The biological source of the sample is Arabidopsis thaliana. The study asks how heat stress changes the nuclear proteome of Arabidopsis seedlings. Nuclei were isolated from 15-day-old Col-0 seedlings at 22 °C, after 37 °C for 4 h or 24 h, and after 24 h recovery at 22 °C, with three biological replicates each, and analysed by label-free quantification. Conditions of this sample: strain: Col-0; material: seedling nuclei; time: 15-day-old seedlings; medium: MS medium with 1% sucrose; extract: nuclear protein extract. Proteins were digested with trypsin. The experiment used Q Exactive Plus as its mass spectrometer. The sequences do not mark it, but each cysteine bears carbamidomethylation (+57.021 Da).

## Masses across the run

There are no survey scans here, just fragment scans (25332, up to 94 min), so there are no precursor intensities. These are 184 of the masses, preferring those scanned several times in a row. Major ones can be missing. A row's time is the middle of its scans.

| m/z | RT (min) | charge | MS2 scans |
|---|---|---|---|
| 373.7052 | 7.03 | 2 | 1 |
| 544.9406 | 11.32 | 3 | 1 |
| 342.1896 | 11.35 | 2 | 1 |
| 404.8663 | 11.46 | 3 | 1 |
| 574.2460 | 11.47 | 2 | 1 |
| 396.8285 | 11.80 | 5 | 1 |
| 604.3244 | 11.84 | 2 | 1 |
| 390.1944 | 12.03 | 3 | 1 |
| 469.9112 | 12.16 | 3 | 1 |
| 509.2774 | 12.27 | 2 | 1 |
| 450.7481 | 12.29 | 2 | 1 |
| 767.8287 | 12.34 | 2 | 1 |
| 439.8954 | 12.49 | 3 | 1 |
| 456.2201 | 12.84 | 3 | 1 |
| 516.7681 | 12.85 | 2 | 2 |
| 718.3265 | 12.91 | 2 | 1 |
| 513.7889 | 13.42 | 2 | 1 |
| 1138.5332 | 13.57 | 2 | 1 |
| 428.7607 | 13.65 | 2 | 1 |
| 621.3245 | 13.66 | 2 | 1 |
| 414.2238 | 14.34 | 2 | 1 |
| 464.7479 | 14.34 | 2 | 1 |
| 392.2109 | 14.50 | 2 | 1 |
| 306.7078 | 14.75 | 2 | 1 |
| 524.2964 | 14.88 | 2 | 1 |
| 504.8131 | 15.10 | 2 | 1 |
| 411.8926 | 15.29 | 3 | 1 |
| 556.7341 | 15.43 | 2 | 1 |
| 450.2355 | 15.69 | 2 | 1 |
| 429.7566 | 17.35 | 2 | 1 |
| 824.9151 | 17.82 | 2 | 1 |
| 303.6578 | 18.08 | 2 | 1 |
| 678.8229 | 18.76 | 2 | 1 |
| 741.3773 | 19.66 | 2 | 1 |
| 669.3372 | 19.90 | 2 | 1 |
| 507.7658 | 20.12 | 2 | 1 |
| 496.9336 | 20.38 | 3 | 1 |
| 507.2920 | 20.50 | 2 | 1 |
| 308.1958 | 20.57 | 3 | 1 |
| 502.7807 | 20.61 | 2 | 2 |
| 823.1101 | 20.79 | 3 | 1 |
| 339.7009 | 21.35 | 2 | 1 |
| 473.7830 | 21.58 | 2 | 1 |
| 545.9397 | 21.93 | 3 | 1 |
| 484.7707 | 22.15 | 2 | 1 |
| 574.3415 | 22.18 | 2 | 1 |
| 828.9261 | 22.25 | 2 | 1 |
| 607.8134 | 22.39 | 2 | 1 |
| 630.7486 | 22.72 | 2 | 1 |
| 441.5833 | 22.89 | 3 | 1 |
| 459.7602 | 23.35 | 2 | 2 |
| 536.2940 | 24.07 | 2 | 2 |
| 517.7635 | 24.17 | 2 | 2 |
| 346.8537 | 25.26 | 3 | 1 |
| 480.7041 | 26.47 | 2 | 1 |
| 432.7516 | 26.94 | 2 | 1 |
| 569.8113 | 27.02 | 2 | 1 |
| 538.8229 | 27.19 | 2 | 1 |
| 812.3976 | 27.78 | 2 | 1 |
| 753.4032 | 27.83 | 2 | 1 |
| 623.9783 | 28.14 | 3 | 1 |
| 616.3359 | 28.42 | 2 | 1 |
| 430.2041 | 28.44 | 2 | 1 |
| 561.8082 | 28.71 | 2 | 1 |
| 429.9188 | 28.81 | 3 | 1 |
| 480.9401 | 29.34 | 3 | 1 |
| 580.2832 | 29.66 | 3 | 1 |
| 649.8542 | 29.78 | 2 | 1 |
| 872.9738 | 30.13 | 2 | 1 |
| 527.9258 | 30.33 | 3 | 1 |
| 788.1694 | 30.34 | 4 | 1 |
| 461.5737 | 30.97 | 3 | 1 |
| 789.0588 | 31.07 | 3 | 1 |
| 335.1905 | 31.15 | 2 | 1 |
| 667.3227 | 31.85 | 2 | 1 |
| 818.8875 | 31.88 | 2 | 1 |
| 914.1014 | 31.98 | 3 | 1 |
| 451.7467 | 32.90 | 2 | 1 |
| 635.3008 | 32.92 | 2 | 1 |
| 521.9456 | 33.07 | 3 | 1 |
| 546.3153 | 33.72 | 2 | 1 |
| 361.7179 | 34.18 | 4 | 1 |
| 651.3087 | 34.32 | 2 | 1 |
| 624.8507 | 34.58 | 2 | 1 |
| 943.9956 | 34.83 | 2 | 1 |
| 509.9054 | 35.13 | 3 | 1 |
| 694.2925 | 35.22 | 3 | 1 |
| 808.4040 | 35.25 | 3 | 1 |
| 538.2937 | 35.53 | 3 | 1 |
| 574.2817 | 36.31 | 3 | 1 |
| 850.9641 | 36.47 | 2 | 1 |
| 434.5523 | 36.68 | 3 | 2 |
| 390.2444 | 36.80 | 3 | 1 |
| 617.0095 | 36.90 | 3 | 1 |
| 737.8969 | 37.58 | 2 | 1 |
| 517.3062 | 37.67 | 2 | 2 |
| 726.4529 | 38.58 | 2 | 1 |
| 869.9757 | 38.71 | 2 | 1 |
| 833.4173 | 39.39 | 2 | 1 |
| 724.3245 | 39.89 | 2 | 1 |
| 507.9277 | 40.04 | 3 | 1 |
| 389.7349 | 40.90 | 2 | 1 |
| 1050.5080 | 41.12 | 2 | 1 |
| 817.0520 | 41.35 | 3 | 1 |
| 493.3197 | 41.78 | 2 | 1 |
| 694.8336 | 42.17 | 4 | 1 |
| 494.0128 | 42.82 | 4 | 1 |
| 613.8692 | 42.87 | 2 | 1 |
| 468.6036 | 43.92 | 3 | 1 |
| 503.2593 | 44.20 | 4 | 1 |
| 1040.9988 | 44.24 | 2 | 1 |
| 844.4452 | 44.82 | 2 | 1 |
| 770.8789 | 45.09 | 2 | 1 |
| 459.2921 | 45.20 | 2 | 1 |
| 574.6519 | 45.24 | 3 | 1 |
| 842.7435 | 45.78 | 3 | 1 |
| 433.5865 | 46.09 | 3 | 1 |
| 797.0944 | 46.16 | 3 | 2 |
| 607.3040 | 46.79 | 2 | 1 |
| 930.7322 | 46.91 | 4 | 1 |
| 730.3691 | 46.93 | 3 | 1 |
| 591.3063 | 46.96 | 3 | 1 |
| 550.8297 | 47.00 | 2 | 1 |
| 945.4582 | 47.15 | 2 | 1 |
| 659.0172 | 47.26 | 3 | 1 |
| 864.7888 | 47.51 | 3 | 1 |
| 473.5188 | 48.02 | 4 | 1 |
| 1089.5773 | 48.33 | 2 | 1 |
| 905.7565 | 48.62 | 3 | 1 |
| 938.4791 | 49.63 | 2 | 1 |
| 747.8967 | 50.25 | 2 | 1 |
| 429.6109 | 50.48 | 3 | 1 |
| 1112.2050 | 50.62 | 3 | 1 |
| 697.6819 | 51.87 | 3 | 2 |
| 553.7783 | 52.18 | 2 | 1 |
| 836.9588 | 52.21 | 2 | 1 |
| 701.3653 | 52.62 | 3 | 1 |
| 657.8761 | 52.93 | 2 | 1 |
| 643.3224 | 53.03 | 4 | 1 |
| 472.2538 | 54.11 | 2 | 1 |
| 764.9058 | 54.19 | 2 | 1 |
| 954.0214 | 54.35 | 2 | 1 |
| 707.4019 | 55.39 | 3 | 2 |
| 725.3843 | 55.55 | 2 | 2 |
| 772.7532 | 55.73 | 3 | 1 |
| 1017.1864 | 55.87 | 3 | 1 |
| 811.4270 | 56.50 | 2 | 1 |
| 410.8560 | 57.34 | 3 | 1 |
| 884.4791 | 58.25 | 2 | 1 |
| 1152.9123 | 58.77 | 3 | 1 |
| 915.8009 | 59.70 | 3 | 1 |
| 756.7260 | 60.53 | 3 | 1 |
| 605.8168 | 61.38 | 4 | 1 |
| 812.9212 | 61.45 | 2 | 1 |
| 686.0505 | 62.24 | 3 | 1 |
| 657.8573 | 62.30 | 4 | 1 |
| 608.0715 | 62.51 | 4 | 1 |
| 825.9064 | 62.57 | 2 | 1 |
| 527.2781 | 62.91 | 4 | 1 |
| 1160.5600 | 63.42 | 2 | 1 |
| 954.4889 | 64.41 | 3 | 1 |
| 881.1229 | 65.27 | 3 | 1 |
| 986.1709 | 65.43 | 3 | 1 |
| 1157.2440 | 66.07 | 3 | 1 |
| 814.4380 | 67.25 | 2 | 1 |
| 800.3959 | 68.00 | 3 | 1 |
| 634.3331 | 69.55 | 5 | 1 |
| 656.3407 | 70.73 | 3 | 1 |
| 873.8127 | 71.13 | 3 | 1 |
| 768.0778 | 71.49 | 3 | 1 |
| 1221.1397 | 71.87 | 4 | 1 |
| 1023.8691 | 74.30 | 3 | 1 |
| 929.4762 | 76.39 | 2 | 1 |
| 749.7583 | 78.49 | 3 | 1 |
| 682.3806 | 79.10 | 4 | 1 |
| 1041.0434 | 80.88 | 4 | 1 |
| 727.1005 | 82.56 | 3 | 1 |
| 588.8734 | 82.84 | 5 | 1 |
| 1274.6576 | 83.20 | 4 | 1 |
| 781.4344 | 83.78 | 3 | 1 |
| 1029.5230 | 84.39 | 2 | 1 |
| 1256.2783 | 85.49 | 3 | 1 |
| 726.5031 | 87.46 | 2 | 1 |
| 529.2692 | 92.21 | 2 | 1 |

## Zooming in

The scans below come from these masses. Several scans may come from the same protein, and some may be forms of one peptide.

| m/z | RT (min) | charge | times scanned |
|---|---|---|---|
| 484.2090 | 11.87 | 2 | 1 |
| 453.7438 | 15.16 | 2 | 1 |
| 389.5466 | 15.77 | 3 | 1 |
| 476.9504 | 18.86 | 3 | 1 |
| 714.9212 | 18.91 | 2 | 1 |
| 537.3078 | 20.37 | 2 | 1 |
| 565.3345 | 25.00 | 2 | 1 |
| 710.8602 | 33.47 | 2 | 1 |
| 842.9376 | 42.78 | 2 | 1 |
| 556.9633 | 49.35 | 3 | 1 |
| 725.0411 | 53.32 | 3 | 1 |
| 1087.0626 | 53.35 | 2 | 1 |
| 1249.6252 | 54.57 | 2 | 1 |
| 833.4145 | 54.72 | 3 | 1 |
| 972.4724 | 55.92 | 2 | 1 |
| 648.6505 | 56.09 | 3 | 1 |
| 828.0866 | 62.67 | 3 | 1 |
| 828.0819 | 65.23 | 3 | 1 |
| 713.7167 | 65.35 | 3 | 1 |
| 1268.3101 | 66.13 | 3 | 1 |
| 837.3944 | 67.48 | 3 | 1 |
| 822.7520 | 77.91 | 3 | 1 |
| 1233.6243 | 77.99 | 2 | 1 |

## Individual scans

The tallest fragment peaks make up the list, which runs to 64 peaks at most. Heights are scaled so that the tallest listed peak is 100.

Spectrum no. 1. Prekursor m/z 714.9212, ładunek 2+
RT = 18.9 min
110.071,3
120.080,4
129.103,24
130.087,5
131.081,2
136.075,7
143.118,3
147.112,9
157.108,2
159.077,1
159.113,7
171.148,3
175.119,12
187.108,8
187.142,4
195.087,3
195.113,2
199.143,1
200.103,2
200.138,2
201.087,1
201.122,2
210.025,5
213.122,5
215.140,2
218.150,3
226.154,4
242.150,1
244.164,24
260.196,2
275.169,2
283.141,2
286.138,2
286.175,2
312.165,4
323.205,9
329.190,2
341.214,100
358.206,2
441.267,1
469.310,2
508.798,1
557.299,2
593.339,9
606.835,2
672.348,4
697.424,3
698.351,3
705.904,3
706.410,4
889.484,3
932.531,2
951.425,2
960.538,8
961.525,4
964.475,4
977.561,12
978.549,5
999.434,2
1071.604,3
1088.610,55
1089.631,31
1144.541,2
Possible identities:
* RLTSVFGGAAKPPK, 0.90
Fragment ions:
F immonium: 120.080
y1-H2O: 129.103
y1-NH3: 130.087
y1: 147.112
SV-CO internal: 159.113
SV internal: 187.108
LT-CO internal: 187.142
PP internal: 195.113
GAA internal: 200.103
AK internal: 200.138
LT internal: 215.140
y2-H2O: 226.154
y2: 244.164
y3-H2O: 323.205
y3: 341.214
y4: 469.310
b12++: 593.339
precursor-H2O++: 705.904
precursor-NH3++: 706.410
b9: 889.484
b11-NH3: 1071.604
b11: 1088.610

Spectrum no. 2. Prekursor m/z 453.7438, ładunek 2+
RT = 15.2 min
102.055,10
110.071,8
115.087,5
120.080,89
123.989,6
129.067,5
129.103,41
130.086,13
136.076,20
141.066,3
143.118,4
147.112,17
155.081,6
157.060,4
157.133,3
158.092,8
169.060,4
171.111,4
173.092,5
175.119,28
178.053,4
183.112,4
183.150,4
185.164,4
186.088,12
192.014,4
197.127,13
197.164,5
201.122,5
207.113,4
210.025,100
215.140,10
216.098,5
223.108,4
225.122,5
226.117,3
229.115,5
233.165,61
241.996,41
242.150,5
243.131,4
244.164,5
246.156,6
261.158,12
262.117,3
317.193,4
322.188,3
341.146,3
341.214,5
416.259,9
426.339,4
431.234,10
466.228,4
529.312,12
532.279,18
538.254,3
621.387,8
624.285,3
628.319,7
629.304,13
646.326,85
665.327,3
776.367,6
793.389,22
Possible identities:
* LFNTNAAR, 0.99
Fragment ions:
F immonium: 120.080
y1-NH3: 158.092
y1: 175.119
NA internal: 186.088
NT internal: 216.098
a2: 233.165
y2: 246.156
b2: 261.158
FN internal: 262.117
y3: 317.193
y4: 431.234
y5: 532.279
y6-H2O: 628.319
y6-NH3: 629.304
y6: 646.326
y7-NH3: 776.367
y7: 793.389

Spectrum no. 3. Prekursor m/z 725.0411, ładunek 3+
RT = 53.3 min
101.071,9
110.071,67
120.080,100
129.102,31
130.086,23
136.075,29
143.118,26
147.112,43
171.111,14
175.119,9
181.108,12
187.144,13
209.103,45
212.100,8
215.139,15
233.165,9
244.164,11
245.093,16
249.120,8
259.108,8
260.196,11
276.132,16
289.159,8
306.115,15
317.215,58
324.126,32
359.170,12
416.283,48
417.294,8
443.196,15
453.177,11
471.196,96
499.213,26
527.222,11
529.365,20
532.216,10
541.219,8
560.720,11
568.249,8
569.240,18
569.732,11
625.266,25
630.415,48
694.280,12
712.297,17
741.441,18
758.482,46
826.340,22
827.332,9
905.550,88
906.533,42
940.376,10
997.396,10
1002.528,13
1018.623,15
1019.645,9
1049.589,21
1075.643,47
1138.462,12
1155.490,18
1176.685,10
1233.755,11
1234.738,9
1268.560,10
Possible identities:
* HADFPGSNNGTGLFQTIVGLK, 0.99
Fragment ions:
Q immonium: 101.071
H immonium: 110.071
F immonium: 120.080
y1-H2O: 129.102
y1-NH3: 130.086
GL-CO internal: 143.118
y1: 147.112
GL internal: 171.111
a2: 181.108
TI-CO internal: 187.144
b2: 209.103
TI internal: 215.139
y2: 260.196
FQ internal: 276.132
b3-H2O: 306.115
y3: 317.215
b3: 324.126
y4: 416.283
b4-H2O: 453.177
b4: 471.196
b10++: 499.213
y5: 529.365
b11-NH3++: 541.219
b5: 568.249
b12-H2O++: 569.240
b12-NH3++: 569.732
b6: 625.266
y6: 630.415
b7-H2O: 694.280
b7: 712.297
y7-NH3: 741.441
y7: 758.482
b8: 826.340
y8: 905.550
b9: 940.376
b10: 997.396
y9: 1018.623
y10: 1075.643
b12-NH3: 1138.462
b12: 1155.490
y11: 1176.685
b13: 1268.560

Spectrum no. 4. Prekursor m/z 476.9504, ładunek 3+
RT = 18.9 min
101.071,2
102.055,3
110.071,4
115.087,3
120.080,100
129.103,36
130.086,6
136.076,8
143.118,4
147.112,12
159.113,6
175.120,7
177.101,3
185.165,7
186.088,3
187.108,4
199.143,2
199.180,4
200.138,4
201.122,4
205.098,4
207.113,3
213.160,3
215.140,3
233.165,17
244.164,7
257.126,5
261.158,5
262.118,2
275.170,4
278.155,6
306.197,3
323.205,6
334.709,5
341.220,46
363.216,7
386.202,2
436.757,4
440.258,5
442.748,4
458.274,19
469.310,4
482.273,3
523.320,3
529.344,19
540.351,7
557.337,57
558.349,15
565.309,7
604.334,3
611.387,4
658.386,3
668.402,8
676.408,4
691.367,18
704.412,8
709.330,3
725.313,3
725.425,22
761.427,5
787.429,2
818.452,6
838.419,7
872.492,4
Same neutral mass as scan 1, in a different charge state and at about the same time. Recurring here: scan 1's y1, y2, y3 and y4.
Possible identities:
* RLTSVFGGAAKPPK, 0.99
Fragment ions:
F immonium: 120.080
y1-H2O: 129.103
y1-NH3: 130.086
y1: 147.112
SV-CO internal: 159.113
FG-CO internal: 177.101
GGA internal: 186.088
SV internal: 187.108
AK internal: 200.138
FG internal: 205.098
LT internal: 215.140
y2: 244.164
GGAA internal: 257.126
FGG internal: 262.118
y6++: 306.197
y3-H2O: 323.205
y7++: 334.709
y3: 341.220
y8++: 363.216
y9++: 436.757
b4-H2O: 440.258
b4: 458.274
y4: 469.310
y5-NH3: 523.320
a5: 529.344
y5: 540.351
b5: 557.337
y6: 611.387
y7: 668.402
a6: 676.408
b6: 704.412
y8: 725.425
b7: 761.427
b8: 818.452
y9: 872.492

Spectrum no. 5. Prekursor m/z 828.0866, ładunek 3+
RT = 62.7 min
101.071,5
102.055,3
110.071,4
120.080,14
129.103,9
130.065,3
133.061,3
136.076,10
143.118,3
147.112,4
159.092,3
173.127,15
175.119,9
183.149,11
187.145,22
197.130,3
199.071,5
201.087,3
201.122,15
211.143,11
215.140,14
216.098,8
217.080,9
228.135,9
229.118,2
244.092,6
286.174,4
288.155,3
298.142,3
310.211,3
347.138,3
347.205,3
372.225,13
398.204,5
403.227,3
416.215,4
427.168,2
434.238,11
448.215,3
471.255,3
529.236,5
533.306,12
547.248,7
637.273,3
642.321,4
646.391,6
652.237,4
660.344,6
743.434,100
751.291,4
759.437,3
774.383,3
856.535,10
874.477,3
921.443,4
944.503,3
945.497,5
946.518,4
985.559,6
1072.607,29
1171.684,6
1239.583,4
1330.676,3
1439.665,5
Possible identities:
* SLSQMLNFM(ox)DQVSEIPLVSATR, 0.99
Fragment ions:
Q immonium: 101.071
E immonium: 102.055
F immonium: 120.080
a2: 173.127
y1: 175.119
IP-CO internal: 183.149
SE-H2O internal: 199.071
b2: 201.122
IP internal: 211.143
SQ internal: 216.098
SE internal: 217.080
LN internal: 228.135
DQ internal: 244.092
b3: 288.155
PLV internal: 310.211
SQM internal: 347.138
y3: 347.205
y7++: 372.225
b4-H2O: 398.204
b4: 416.215
y4: 434.238
b5-H2O: 529.236
y5: 533.306
b5: 547.248
b6-H2O: 642.321
y6: 646.391
b6: 660.344
y7: 743.434
b7: 774.383
y8: 856.535
b8: 921.443
y9: 985.559
y10: 1072.607
y11: 1171.684

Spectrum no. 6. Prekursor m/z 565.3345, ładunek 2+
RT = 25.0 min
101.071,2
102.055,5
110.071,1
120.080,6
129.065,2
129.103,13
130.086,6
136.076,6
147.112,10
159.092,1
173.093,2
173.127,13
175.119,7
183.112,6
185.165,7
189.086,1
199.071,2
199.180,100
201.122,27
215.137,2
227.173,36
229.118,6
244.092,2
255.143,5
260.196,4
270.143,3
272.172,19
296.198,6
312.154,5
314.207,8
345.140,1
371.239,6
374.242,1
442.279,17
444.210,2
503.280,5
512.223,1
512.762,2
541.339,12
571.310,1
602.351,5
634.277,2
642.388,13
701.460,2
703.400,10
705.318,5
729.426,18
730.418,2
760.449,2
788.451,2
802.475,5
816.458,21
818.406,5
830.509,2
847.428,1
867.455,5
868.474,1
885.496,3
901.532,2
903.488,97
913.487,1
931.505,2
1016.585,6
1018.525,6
Possible identities:
* LLSSSTVAVPR, 0.99
Fragment ions:
y1: 175.119
ST internal: 189.086
a2: 199.180
b2: 227.173
y2-NH3: 255.143
y2: 272.172
b3-H2O: 296.198
b3: 314.207
y3: 371.239
y4: 442.279
y5: 541.339
b6-H2O: 571.310
y6: 642.388
y7: 729.426
y8: 816.458
y9-H2O: 885.496
y9: 903.488
y10: 1016.585
Probably co-isolated: LSEVTVENLK, 2+, precursor 566.32. Ions: y1 147.112, b2 201.122, y2 260.196, y3 374.242, y4 503.280, y5 602.351, y6 703.400, y8 931.505

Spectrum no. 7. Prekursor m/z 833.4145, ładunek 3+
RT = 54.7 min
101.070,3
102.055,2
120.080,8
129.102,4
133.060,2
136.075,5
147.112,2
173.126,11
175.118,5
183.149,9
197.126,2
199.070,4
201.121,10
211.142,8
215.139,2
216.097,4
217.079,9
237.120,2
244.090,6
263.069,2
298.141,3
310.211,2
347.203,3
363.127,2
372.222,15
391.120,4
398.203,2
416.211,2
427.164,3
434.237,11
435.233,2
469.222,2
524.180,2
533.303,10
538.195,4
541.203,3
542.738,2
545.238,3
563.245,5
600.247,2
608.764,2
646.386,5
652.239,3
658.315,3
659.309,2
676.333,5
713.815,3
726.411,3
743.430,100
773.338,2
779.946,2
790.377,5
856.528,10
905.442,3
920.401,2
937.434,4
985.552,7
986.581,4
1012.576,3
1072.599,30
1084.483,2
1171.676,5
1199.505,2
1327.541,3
Relative to scan 5, the neutral mass is about 15.98 Da heavier. Shared peaks include scan 5's y5, y6, y7, y7++, y8, y9, y10 and y11. Moved by the same mass: that scan's b5 to 563.245, b6 to 676.333, b7 to 790.377, b8 to 937.434.
Possible identities:
* SLSQM(ox)LNFM(ox)DQVSEIPLVSATR, 0.99
Fragment ions:
Q immonium: 101.070
E immonium: 102.055
F immonium: 120.080
a2: 173.126
y1: 175.118
IP-CO internal: 183.149
SE-H2O internal: 199.070
b2: 201.121
IP internal: 211.142
SQ internal: 216.097
SE internal: 217.079
DQ internal: 244.090
M(ox)D internal: 263.069
PLV internal: 310.211
y3: 347.203
y7++: 372.222
b4-H2O: 398.203
b4: 416.211
y4: 434.237
NFM(ox)D internal: 524.180
y5: 533.303
FM(ox)DQ internal: 538.195
b5-H2O: 545.238
b5: 563.245
y6: 646.386
b6-H2O: 658.315
b6-NH3: 659.309
b6: 676.333
y7-NH3: 726.411
y7: 743.430
b7-NH3: 773.338
b7: 790.377
y8: 856.528
b8-NH3: 920.401
b8: 937.434
y9: 985.552
y10: 1072.599
b9: 1084.483
y11: 1171.676
b10: 1199.505
b11: 1327.541

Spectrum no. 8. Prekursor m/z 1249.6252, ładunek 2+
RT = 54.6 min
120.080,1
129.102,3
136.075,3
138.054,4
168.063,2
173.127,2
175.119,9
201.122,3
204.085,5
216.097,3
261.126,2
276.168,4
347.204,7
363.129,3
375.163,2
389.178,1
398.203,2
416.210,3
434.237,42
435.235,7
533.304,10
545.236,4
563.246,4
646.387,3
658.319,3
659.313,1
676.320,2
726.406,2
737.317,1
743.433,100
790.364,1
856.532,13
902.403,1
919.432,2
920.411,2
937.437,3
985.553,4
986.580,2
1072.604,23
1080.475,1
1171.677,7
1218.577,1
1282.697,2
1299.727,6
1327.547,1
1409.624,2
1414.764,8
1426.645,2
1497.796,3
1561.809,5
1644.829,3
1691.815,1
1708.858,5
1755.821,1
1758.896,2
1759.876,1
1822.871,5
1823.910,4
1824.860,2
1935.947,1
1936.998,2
Same neutral mass as scan 7, at another charge and at about the same time. Shared peaks include scan 7's y4, y5, y6, y7, y8, y9, y10 and y11.
Possible identities:
* SLSQM(ox)LNFM(ox)DQVSEIPLVSATR, 0.99
Fragment ions:
F immonium: 120.080
a2: 173.127
y1: 175.119
b2: 201.122
SQ internal: 216.097
M(ox)L internal: 261.126
y2: 276.168
y3: 347.204
b4-H2O: 398.203
b4: 416.210
y4: 434.237
y5: 533.304
b5-H2O: 545.236
b5: 563.246
y6: 646.387
b6-H2O: 658.319
b6-NH3: 659.313
b6: 676.320
y7-NH3: 726.406
y7: 743.433
b7: 790.364
y8: 856.532
b8-H2O: 919.432
b8-NH3: 920.411
b8: 937.437
y9: 985.553
y10: 1072.604
y11: 1171.677
y12-NH3: 1282.697
y12: 1299.727
b11: 1327.547
b12-NH3: 1409.624
y13: 1414.764
b12: 1426.645
y14-CH4SO: 1497.796
y14: 1561.809
y15-NH3: 1691.815
y15: 1708.858
b15: 1755.821
y16-CH4SO: 1758.896
y16: 1822.871
y17: 1935.947

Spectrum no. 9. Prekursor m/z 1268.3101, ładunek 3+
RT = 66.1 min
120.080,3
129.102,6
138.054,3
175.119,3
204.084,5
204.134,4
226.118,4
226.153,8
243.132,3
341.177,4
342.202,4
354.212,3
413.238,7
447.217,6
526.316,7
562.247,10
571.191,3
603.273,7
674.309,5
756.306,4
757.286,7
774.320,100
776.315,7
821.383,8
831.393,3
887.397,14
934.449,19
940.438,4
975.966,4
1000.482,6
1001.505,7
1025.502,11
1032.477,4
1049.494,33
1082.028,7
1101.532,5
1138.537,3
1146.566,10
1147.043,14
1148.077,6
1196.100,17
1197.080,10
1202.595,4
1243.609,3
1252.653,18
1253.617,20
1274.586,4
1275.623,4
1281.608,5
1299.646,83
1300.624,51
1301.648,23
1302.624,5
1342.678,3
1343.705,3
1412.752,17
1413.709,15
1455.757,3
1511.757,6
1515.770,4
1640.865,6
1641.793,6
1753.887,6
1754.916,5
Possible identities:
* KPDFDAFIDPQKQYADAVIEVLPTTLIPDDNEGK, 0.99
Fragment ions:
F immonium: 120.080
y1-H2O: 129.102
y2: 204.134
PQ internal: 226.118
b2: 226.153
IE internal: 243.132
b3: 341.177
VIE internal: 342.202
PQK internal: 354.212
AVIE internal: 413.238
y4: 447.217
y5: 562.247
b5: 603.273
b6: 674.309
y7-H2O: 756.306
y7-NH3: 757.286
y7: 774.320
b7: 821.383
y8: 887.397
b8: 934.449
b16++: 940.438
b17++: 975.966
y9: 1000.482
b18++: 1025.502
b9-NH3: 1032.477
b9: 1049.494
b19++: 1082.028
y10: 1101.532
b10: 1146.566
b21++: 1196.100
y11: 1202.595
b22-H2O++: 1243.609
b22++: 1252.653
b11: 1274.586
y12-H2O: 1281.608
y12: 1299.646
b24-H2O++: 1342.678
y13: 1412.752
y15: 1640.865

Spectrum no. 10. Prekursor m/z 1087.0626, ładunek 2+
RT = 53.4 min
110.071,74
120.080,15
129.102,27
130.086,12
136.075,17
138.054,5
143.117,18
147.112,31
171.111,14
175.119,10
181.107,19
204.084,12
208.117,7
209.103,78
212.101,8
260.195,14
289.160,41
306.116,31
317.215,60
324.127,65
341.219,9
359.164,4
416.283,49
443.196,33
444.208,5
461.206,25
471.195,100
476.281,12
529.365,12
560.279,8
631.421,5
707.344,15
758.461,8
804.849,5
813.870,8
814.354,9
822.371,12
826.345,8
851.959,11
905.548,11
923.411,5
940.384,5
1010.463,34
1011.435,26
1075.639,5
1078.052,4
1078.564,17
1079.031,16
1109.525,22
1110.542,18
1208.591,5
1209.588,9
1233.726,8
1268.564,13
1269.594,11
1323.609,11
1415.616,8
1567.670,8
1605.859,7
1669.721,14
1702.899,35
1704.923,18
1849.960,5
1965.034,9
The same neutral mass as scan 3, at another charge and at about the same time. The peaks in common include that scan's b13, y1, y2, y3, y4, y5, y8 and y10.
Possible identities:
* HADFPGSNNGTGLFQTIVGLK, 0.99
Fragment ions:
H immonium: 110.071
F immonium: 120.080
y1-H2O: 129.102
y1-NH3: 130.086
GL-CO internal: 143.117
y1: 147.112
GL internal: 171.111
a2: 181.107
b2: 209.103
y2: 260.195
b3-H2O: 306.116
y3: 317.215
b3: 324.127
y4: 416.283
b4: 471.195
y5: 529.365
y7: 758.461
b16-H2O++: 813.870
b16-NH3++: 814.354
b8: 826.345
y17++: 851.959
y8: 905.548
b9: 940.384
y10: 1075.639
precursor-H2O++: 1078.052
y12: 1233.726
b13: 1268.564
b14: 1415.616
y16: 1605.859
y17: 1702.899
y18: 1849.960
y19: 1965.034

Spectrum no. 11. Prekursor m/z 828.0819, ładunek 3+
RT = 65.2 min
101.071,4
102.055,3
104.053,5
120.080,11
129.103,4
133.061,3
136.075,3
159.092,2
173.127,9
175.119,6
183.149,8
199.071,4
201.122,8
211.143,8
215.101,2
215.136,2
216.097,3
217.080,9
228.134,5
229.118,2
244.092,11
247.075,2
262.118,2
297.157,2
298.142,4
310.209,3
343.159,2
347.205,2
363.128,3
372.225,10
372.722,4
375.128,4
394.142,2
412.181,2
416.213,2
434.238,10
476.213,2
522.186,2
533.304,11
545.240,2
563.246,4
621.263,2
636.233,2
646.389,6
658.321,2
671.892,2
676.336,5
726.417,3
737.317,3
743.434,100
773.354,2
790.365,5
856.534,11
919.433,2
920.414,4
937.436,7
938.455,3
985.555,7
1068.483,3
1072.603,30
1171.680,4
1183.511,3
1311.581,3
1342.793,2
Same precursor as scan 5, but 3 min later. A modification may sit on another residue here, which would move the fragments between the two sites. The peaks in common include that scan's y5, y6, y7, y7++, y8, y9, y10 and y11.
Possible identities:
* SLSQM(ox)LNFMDQVSEIPLVSATR, 0.99
Fragment ions:
Q immonium: 101.071
E immonium: 102.055
M immonium: 104.053
F immonium: 120.080
a2: 173.127
y1: 175.119
IP-CO internal: 183.149
SE-H2O internal: 199.071
b2: 201.122
IP internal: 211.143
SQ internal: 216.097
SE internal: 217.080
LN internal: 228.134
DQ internal: 244.092
MD internal: 247.075
NF internal: 262.118
DQV internal: 343.159
y3: 347.205
y7++: 372.225
FMD internal: 394.142
b4: 416.213
y4: 434.238
y5: 533.304
b5-H2O: 545.240
b5: 563.246
y6: 646.389
b6-H2O: 658.321
b6: 676.336
y7-NH3: 726.417
y7: 743.434
b7-NH3: 773.354
b7: 790.365
y8: 856.534
b8-H2O: 919.433
b8-NH3: 920.414
b8: 937.436
y9: 985.555
b9: 1068.483
y10: 1072.603
y11: 1171.680
b10: 1183.511
b11: 1311.581

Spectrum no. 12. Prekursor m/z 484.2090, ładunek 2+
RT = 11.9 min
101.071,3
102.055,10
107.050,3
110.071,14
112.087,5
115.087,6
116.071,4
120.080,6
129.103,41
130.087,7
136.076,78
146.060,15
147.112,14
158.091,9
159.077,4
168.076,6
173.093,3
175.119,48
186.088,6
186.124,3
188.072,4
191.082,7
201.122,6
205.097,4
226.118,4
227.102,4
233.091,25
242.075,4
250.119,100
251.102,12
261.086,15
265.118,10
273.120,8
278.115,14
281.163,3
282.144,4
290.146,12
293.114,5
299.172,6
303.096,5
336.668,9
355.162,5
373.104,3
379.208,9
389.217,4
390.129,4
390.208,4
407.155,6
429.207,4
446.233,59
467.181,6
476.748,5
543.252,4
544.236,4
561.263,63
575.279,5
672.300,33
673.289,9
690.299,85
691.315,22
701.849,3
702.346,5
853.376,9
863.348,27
Possible identities:
* NYEDGVDR, 0.99
Fragment ions:
E immonium: 102.055
R-NH3 immonium: 112.087
Y immonium: 136.076
y1-NH3: 158.091
y1: 175.119
a2: 250.119
b2-NH3: 261.086
YE-CO internal: 265.118
y2-NH3: 273.120
b2: 278.115
y2: 290.146
YE internal: 293.114
y3: 389.217
b3-NH3: 390.129
b3: 407.155
y4-NH3: 429.207
y4: 446.233
y5-H2O: 543.252
y5-NH3: 544.236
y5: 561.263
y6-H2O: 672.300
y6-NH3: 673.289
y6: 690.299
y7: 853.376

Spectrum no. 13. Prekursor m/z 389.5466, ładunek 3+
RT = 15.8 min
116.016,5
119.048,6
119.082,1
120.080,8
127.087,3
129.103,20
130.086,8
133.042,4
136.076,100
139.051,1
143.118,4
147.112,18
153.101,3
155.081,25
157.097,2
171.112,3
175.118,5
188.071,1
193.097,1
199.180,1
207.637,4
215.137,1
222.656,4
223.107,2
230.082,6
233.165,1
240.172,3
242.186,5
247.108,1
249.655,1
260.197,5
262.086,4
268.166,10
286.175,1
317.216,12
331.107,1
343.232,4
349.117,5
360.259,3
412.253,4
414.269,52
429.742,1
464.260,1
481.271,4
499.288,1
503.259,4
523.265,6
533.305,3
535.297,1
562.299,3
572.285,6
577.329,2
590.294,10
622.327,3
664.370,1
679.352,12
Possible identities:
* KLTCSYPGIK, 0.99
Fragment ions:
PG-CO internal: 127.087
y1-H2O: 129.103
y1-NH3: 130.086
C(cam) immonium: 133.042
Y immonium: 136.076
GI-CO internal: 143.118
y1: 147.112
PG internal: 155.081
GI internal: 171.112
y4++: 207.637
LT internal: 215.137
b2: 242.186
y2: 260.197
TC internal: 262.086
PGI internal: 268.166
y3: 317.216
TCS-H2O internal: 331.107
b3: 343.232
TCS internal: 349.117
y4: 414.269
b4: 503.259
a5: 562.299
b5-H2O: 572.285
y5: 577.329
b5: 590.294
y6: 664.370

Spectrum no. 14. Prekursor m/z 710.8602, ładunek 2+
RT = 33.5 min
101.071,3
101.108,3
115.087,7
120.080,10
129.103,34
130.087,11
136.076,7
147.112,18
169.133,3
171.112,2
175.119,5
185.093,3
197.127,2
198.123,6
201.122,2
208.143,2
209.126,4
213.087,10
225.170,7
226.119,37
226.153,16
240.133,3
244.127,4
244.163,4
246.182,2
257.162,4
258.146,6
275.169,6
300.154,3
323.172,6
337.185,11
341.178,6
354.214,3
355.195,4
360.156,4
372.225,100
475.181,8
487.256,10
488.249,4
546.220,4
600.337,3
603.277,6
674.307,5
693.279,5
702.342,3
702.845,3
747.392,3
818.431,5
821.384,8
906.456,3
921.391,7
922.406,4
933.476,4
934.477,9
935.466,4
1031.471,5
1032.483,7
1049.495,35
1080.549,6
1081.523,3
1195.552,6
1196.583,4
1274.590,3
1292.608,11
Against scan 9, the neutral mass is about 2382.20 Da lighter. The peaks in common include that scan's b2, b3, b5, b6, b7, b9 and b11.
Possible identities:
* KPDFDAFIDPQK, 0.99
Fragment ions:
Q immonium: 101.071
a1: 101.108
F immonium: 120.080
y1-H2O: 129.103
y1-NH3: 130.087
y1: 147.112
PD-CO internal: 185.093
PQ-CO internal: 198.123
b2-H2O: 208.143
b2-NH3: 209.126
PD internal: 213.087
PQ internal: 226.119
b2: 226.153
y2-H2O: 257.162
y2-NH3: 258.146
y2: 275.169
b3-H2O: 323.172
b3: 341.178
y3-H2O: 354.214
y3-NH3: 355.195
PDF internal: 360.156
y3: 372.225
PDFD internal: 475.181
y4: 487.256
b4: 488.249
PDFDA internal: 546.220
y5: 600.337
b5: 603.277
b6: 674.307
precursor-NH3++: 702.342
precursor-NH3++ isotope: 702.845
y6: 747.392
y7: 818.431
b7: 821.384
y8: 933.476
b8: 934.477
b9-H2O: 1031.471
b9-NH3: 1032.483
b9: 1049.495
y9: 1080.549
y10: 1195.552
b11: 1274.590
y11: 1292.608

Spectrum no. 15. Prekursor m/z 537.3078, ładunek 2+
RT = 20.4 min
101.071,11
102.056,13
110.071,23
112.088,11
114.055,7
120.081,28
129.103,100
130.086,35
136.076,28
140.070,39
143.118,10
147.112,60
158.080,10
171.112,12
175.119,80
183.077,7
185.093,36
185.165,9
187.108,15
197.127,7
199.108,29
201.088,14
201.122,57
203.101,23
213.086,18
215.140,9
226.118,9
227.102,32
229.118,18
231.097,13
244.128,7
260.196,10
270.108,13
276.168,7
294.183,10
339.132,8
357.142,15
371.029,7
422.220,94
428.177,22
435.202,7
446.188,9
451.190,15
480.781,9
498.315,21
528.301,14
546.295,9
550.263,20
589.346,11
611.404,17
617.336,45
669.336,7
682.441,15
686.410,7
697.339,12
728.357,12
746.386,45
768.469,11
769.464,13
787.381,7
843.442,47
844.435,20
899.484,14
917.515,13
Possible identities:
* (ac)-ASSSALALRR, 0.90
Fragment ions:
R-NH3 immonium: 112.088
b1: 114.055
y1: 175.119
b2-H2O: 183.077
b2: 201.088
b3-H2O: 270.108
b4-H2O: 357.142
b5-H2O: 428.177
b5: 446.188
y9++: 480.781
y4-NH3: 498.315
precursor-H2O++: 528.301
y5-NH3: 611.404
y6-NH3: 682.441
y7-H2O: 768.469
y7-NH3: 769.464
b9: 899.484

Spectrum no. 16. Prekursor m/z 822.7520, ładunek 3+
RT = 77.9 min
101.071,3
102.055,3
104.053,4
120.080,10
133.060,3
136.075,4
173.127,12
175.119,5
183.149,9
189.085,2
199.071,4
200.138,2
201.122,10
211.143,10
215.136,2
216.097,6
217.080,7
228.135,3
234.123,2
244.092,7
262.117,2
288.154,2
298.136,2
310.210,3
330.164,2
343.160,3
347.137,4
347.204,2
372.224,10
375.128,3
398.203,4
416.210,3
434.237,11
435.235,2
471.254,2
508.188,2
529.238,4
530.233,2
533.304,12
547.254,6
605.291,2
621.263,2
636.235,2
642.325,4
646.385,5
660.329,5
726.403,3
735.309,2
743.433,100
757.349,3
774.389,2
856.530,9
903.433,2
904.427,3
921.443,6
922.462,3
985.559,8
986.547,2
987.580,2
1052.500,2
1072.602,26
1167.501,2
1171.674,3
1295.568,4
Compared with scan 11, the neutral mass is about 15.99 Da lighter. The peaks in common include scan 11's y5, y6, y7, y7++, y8, y9, y10 and y11. Shifted by that mass: scan 11's b5 to 547.254, b7 to 774.389, b8 to 921.443, b9 to 1052.500, b10 to 1167.501.
Possible identities:
* SLSQMLNFMDQVSEIPLVSATR, 0.99
Fragment ions:
Q immonium: 101.071
E immonium: 102.055
M immonium: 104.053
F immonium: 120.080
a2: 173.127
y1: 175.119
IP-CO internal: 183.149
SE-CO internal: 189.085
SE-H2O internal: 199.071
LN-CO internal: 200.138
b2: 201.122
IP internal: 211.143
SQ internal: 216.097
SE internal: 217.080
LN internal: 228.135
NF-CO internal: 234.123
DQ internal: 244.092
NF internal: 262.117
b3: 288.154
PLV internal: 310.210
SEI internal: 330.164
DQV internal: 343.160
SQM internal: 347.137
y3: 347.204
y7++: 372.224
b4-H2O: 398.203
b4: 416.210
y4: 434.237
NFMD internal: 508.188
b5-H2O: 529.238
b5-NH3: 530.233
y5: 533.304
b5: 547.254
b6-H2O: 642.325
y6: 646.385
b6: 660.329
y7-NH3: 726.403
y7: 743.433
b7-NH3: 757.349
b7: 774.389
y8: 856.530
b8-H2O: 903.433
b8-NH3: 904.427
b8: 921.443
y9: 985.559
b9: 1052.500
y10: 1072.602
b10: 1167.501
y11: 1171.674
b11: 1295.568

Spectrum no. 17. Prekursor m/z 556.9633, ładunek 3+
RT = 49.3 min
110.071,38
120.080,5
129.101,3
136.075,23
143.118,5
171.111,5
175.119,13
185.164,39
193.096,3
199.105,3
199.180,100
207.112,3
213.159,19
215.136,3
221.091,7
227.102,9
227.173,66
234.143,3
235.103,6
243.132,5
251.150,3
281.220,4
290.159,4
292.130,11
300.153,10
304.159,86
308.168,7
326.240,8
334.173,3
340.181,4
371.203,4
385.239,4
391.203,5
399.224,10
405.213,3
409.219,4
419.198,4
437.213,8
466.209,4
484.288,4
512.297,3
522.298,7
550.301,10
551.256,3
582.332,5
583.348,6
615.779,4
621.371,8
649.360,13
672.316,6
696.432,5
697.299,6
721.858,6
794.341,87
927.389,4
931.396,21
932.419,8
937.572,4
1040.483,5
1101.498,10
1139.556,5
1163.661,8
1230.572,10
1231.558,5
Possible identities:
* ILVIEGLHPMFDER, 0.99
Fragment ions:
H immonium: 110.071
F immonium: 120.080
GL-CO internal: 143.118
GL internal: 171.111
y1: 175.119
LV-CO internal: 185.164
a2: 199.180
LV internal: 213.159
IE-CO internal: 215.136
b2: 227.173
IE internal: 243.132
LH internal: 251.150
IEG internal: 300.153
y2: 304.159
GLH internal: 308.168
b3: 326.240
EGLH internal: 437.213
y7++: 466.209
y9++: 551.256
y10++: 615.779
y11++: 672.316
y5: 697.299
y12++: 721.858
y6: 794.341
y7: 931.396
y9: 1101.498
y10: 1230.572

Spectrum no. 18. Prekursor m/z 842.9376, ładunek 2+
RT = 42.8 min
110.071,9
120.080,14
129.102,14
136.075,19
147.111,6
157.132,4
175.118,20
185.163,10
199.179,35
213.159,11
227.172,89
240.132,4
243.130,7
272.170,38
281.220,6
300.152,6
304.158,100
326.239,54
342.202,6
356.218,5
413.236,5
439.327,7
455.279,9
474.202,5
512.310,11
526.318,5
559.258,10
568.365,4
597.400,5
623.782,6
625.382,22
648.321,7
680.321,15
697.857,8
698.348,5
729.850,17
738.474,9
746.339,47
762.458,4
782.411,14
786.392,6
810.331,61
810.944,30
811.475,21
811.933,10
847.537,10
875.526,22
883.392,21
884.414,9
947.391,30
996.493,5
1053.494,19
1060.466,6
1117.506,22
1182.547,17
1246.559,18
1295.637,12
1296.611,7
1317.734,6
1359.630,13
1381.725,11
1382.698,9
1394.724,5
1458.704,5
Compared with scan 17, this peptide measures about 15.99 Da heavier. Shared peaks include scan 17's b2, b3, y1 and y2. Moved by the same mass, divided by the ion's charge: that scan's y6 to 810.331, y7 to 947.391, y7++ to 474.202, y9 to 1117.506, y9++ to 559.258.
Possible identities:
* ILVIEGLHPM(ox)FDER, 0.99
Fragment ions:
H immonium: 110.071
F immonium: 120.080
y1: 175.118
LV-CO internal: 185.163
a2: 199.179
LV internal: 213.159
b2: 227.172
IE internal: 243.130
IEG internal: 300.152
y2: 304.158
b3: 326.239
VIE internal: 342.202
IEGL internal: 413.236
b4: 439.327
y7++: 474.202
y9++: 559.258
b5: 568.365
y10++: 623.782
b6: 625.382
y11-CH4SO++: 648.321
y11++: 680.321
y12-CH4SO++: 697.857
y12++: 729.850
b7: 738.474
y6-CH4SO: 746.339
y13++: 786.392
y6: 810.331
a8: 847.537
b8: 875.526
y7: 947.391
y8: 1060.466
y9: 1117.506
y10-CH4SO: 1182.547
y10: 1246.559
y11-CH4SO: 1295.637
y11: 1359.630
b12: 1381.725
y12: 1458.704

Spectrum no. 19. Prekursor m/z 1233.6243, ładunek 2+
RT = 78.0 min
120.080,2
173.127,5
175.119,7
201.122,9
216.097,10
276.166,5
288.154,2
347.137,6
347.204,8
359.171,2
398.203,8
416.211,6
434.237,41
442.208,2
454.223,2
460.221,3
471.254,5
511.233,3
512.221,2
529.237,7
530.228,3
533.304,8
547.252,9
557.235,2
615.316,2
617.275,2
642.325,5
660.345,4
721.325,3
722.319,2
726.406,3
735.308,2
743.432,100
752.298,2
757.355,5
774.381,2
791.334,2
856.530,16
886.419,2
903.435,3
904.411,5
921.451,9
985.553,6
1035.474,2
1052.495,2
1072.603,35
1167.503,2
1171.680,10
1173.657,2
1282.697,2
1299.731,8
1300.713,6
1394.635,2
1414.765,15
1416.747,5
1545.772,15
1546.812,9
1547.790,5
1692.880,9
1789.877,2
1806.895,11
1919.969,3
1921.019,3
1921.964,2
Same neutral mass as scan 16, in a different charge state and at about the same time. The peaks in common include that scan's y3, y4, y5, y7, y8, y9, y10 and y11.
Possible identities:
* SLSQMLNFMDQVSEIPLVSATR, 0.99
Fragment ions:
F immonium: 120.080
a2: 173.127
y1: 175.119
b2: 201.122
SQ internal: 216.097
y2: 276.166
b3: 288.154
SQM internal: 347.137
y3: 347.204
b4-H2O: 398.203
b4: 416.211
y4: 434.237
LSQM internal: 460.221
b5-H2O: 529.237
b5-NH3: 530.228
y5: 533.304
b5: 547.252
b6-H2O: 642.325
b6: 660.345
y7-NH3: 726.406
y7: 743.432
b7-NH3: 757.355
b7: 774.381
y8: 856.530
b8-H2O: 903.435
b8-NH3: 904.411
b8: 921.451
y9: 985.553
b9-NH3: 1035.474
b9: 1052.495
y10: 1072.603
b10: 1167.503
y11: 1171.680
y12-NH3: 1282.697
y12: 1299.731
b12: 1394.635
y13: 1414.765
y14: 1545.772
y15: 1692.880
y16-NH3: 1789.877
y16: 1806.895
y17: 1919.969

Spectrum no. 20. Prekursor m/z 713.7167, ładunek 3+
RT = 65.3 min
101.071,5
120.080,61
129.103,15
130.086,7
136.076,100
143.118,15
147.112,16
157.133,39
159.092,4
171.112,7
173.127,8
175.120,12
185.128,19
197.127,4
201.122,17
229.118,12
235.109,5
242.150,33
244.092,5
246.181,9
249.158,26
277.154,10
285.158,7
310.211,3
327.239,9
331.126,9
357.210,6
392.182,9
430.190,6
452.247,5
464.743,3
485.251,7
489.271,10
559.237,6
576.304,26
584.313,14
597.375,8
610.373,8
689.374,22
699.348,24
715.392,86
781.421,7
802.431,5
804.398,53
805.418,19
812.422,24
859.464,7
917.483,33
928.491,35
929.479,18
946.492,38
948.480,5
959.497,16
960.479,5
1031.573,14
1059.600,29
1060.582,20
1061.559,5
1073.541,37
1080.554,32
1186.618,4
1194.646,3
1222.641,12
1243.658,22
Possible identities:
* VRDLLDFSIYLDISNEVK, 0.99
Fragment ions:
b2-NH3++: 120.080
y1-H2O: 129.103
y1-NH3: 130.086
Y immonium: 136.076
y1: 147.112
SI-CO internal: 173.127
SI internal: 201.122
DL internal: 229.118
FS internal: 235.109
NE internal: 244.092
y2: 246.181
IY-CO internal: 249.158
IY internal: 277.154
SNE internal: 331.126
y3-H2O: 357.210
YLD internal: 392.182
DISN internal: 430.190
b8-H2O++: 464.743
y4: 489.271
y5: 576.304
b5: 597.375
y6: 689.374
y7: 804.398
b7: 859.464
y8: 917.483
b8-H2O: 928.491
b8-NH3: 929.479
b8: 946.492
b9: 1059.600
y9: 1080.554
a10: 1194.646
b10: 1222.641

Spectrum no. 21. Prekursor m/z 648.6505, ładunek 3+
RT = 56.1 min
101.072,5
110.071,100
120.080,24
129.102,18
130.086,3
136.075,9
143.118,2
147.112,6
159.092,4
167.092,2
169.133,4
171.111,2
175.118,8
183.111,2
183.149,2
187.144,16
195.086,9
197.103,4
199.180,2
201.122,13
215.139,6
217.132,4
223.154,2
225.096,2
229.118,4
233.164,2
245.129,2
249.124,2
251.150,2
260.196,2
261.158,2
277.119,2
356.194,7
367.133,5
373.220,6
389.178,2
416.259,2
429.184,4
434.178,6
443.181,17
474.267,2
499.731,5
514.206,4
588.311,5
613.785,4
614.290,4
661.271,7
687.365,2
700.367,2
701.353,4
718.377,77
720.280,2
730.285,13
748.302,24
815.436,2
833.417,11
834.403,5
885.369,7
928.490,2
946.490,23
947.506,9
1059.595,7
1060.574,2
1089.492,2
Possible identities:
* HGGDFFSHILDPFTPTR, 0.99
Fragment ions:
H immonium: 110.071
F immonium: 120.080
a2: 167.092
y1: 175.118
b2: 195.086
SH-CO internal: 197.103
LD-CO internal: 201.122
PF-CO internal: 217.132
HI-CO internal: 223.154
SH internal: 225.096
LD internal: 229.118
PF internal: 245.129
FT internal: 249.124
HI internal: 251.150
y3-NH3: 356.194
b4: 367.133
y3: 373.220
b8-H2O++: 434.178
b8++: 443.181
y4: 474.267
b9++: 499.731
b5: 514.206
b11++: 613.785
b11++ isotope: 614.290
b6: 661.271
y6-H2O: 700.367
y6-NH3: 701.353
y6: 718.377
b7-H2O: 730.285
b7: 748.302
y7: 833.417
b8: 885.369
y8-H2O: 928.490
y8: 946.490
y9: 1059.595

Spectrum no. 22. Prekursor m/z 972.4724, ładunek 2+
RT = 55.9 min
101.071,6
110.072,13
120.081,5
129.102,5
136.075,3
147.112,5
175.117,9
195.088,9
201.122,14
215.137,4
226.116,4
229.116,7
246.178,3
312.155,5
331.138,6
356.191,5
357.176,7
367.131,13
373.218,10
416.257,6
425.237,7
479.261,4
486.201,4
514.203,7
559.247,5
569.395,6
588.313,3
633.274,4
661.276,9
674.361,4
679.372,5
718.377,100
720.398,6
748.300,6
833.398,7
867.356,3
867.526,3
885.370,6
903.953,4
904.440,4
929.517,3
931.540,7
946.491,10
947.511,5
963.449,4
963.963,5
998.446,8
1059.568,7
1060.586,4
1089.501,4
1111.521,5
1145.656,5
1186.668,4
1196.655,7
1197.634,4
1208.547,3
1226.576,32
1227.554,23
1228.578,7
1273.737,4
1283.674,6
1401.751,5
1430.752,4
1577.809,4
Same neutral mass as scan 21, at another charge and at about the same time. The peaks in common include that scan's b5, b6, b7, b8, y1, y3, y6 and y8.
Possible identities:
* HGGDFFSHILDPFTPTR, 0.99
Fragment ions:
H immonium: 110.072
F immonium: 120.081
y1: 175.117
b2: 195.088
LD-CO internal: 201.122
LD internal: 229.116
y3-NH3: 356.191
b4: 367.131
y3: 373.218
HILD internal: 479.261
b5: 514.203
a6: 633.274
b6: 661.276
y6: 718.377
b7: 748.300
b8-H2O: 867.356
b8: 885.370
y16++: 903.953
y8: 946.491
precursor-H2O++: 963.449
precursor-NH3++: 963.963
b9: 998.446
y9: 1059.568
b10: 1111.521
y10: 1196.655
b11-H2O: 1208.547
b11: 1226.576
y11: 1283.674
y12: 1430.752
y13: 1577.809

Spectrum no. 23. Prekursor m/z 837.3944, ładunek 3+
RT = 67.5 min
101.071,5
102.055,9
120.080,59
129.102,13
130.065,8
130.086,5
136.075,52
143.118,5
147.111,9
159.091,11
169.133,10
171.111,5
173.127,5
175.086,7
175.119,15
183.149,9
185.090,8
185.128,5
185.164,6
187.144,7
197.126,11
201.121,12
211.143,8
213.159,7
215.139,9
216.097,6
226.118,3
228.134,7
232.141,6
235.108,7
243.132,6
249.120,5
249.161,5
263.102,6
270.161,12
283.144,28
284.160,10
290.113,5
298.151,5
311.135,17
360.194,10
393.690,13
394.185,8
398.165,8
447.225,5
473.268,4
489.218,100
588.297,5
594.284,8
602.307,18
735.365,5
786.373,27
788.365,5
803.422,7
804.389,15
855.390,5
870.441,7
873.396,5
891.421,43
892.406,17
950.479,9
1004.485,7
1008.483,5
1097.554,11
Possible identities:
* YFSPVYLFDEGSTISW(ox)IPCGR, 0.90
Fragment ions:
E immonium: 102.055
F immonium: 120.080
Y immonium: 136.075
W immonium: 159.091
PV-CO internal: 169.133
y1: 175.119
IP-CO internal: 183.149
TI-CO internal: 187.144
PV internal: 197.126
IP internal: 211.143
TI internal: 215.139
y2: 232.141
FS internal: 235.108
FD internal: 263.102
a2: 283.144
SPV internal: 284.160
SW(ox) internal: 290.113
b2: 311.135
PVY internal: 360.194
y6-NH3++: 394.185
b3: 398.165
SPVY internal: 447.225
y4: 489.218
b5: 594.284
y5: 602.307
y6: 804.389
b7: 870.441
y7-H2O: 873.396
y7: 891.421
y8: 1004.485
y17++: 1008.483

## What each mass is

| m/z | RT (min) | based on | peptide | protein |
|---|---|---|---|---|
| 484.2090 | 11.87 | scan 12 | NYEDGVDR | HSP23.5 |
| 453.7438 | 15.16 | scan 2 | LFNTNAAR | HSP23.5 |
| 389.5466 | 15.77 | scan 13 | KLTCSYPGIK | At1g32060 |
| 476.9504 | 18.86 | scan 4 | RLTSVFGGAAKPPK | At1g32060 |
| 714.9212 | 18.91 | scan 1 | RLTSVFGGAAKPPK | At1g32060 |
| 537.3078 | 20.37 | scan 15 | (ac)-ASSSALALRR | HSP23.5 |
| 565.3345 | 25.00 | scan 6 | LLSSSTVAVPR | HSP23.5 |
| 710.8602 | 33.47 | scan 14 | KPDFDAFIDPQK | At1g32060 |
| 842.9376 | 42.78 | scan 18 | ILVIEGLHPM(ox)FDER | At1g32060 |
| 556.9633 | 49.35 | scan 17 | ILVIEGLHPMFDER | At1g32060 |
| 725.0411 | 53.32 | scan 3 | HADFPGSNNGTGLFQTIVGLK | At1g32060 |
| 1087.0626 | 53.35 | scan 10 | HADFPGSNNGTGLFQTIVGLK | At1g32060 |
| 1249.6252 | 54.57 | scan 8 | SLSQM(ox)LNFM(ox)DQVSEIPLVSATR | HSP23.5 |
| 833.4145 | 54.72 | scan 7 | SLSQM(ox)LNFM(ox)DQVSEIPLVSATR | HSP23.5 |
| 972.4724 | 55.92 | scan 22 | HGGDFFSHILDPFTPTR | HSP23.5 |
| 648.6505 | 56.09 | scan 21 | HGGDFFSHILDPFTPTR | HSP23.5 |
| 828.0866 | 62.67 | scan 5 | SLSQMLNFM(ox)DQVSEIPLVSATR | HSP23.5 |
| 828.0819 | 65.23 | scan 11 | SLSQM(ox)LNFMDQVSEIPLVSATR | HSP23.5 |
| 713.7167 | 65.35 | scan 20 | VRDLLDFSIYLDISNEVK | At1g32060 |
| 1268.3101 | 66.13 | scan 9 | KPDFDAFIDPQKQYADAVIEVLPTTLIPDDNEGK | At1g32060 |
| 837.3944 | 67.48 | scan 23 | YFSPVYLFDEGSTISW(ox)IPCGR | At1g32060 |
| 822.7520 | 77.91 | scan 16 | SLSQMLNFMDQVSEIPLVSATR | HSP23.5 |
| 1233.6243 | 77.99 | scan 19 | SLSQMLNFMDQVSEIPLVSATR | HSP23.5 |

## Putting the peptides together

- Scans 1, 3, 4, 9, 10, 13, 14, 17, 18, 20 and 23: 8 peptides of Phosphoribulokinase, chloroplastic (At1g32060, P25697). These scans cover residues 69-82, 166-197, 224-257, 271-301 and 354-374 of its 395 residues.
- Scans 2, 5, 6, 7, 8, 11, 12, 15, 16, 19, 21 and 22: 6 peptides of 23.5 kDa heat shock protein, mitochondrial (HSP23.5, Q9FGM9). These scans cover residues 2-22, 36-51 and 62-100 of its 210 residues.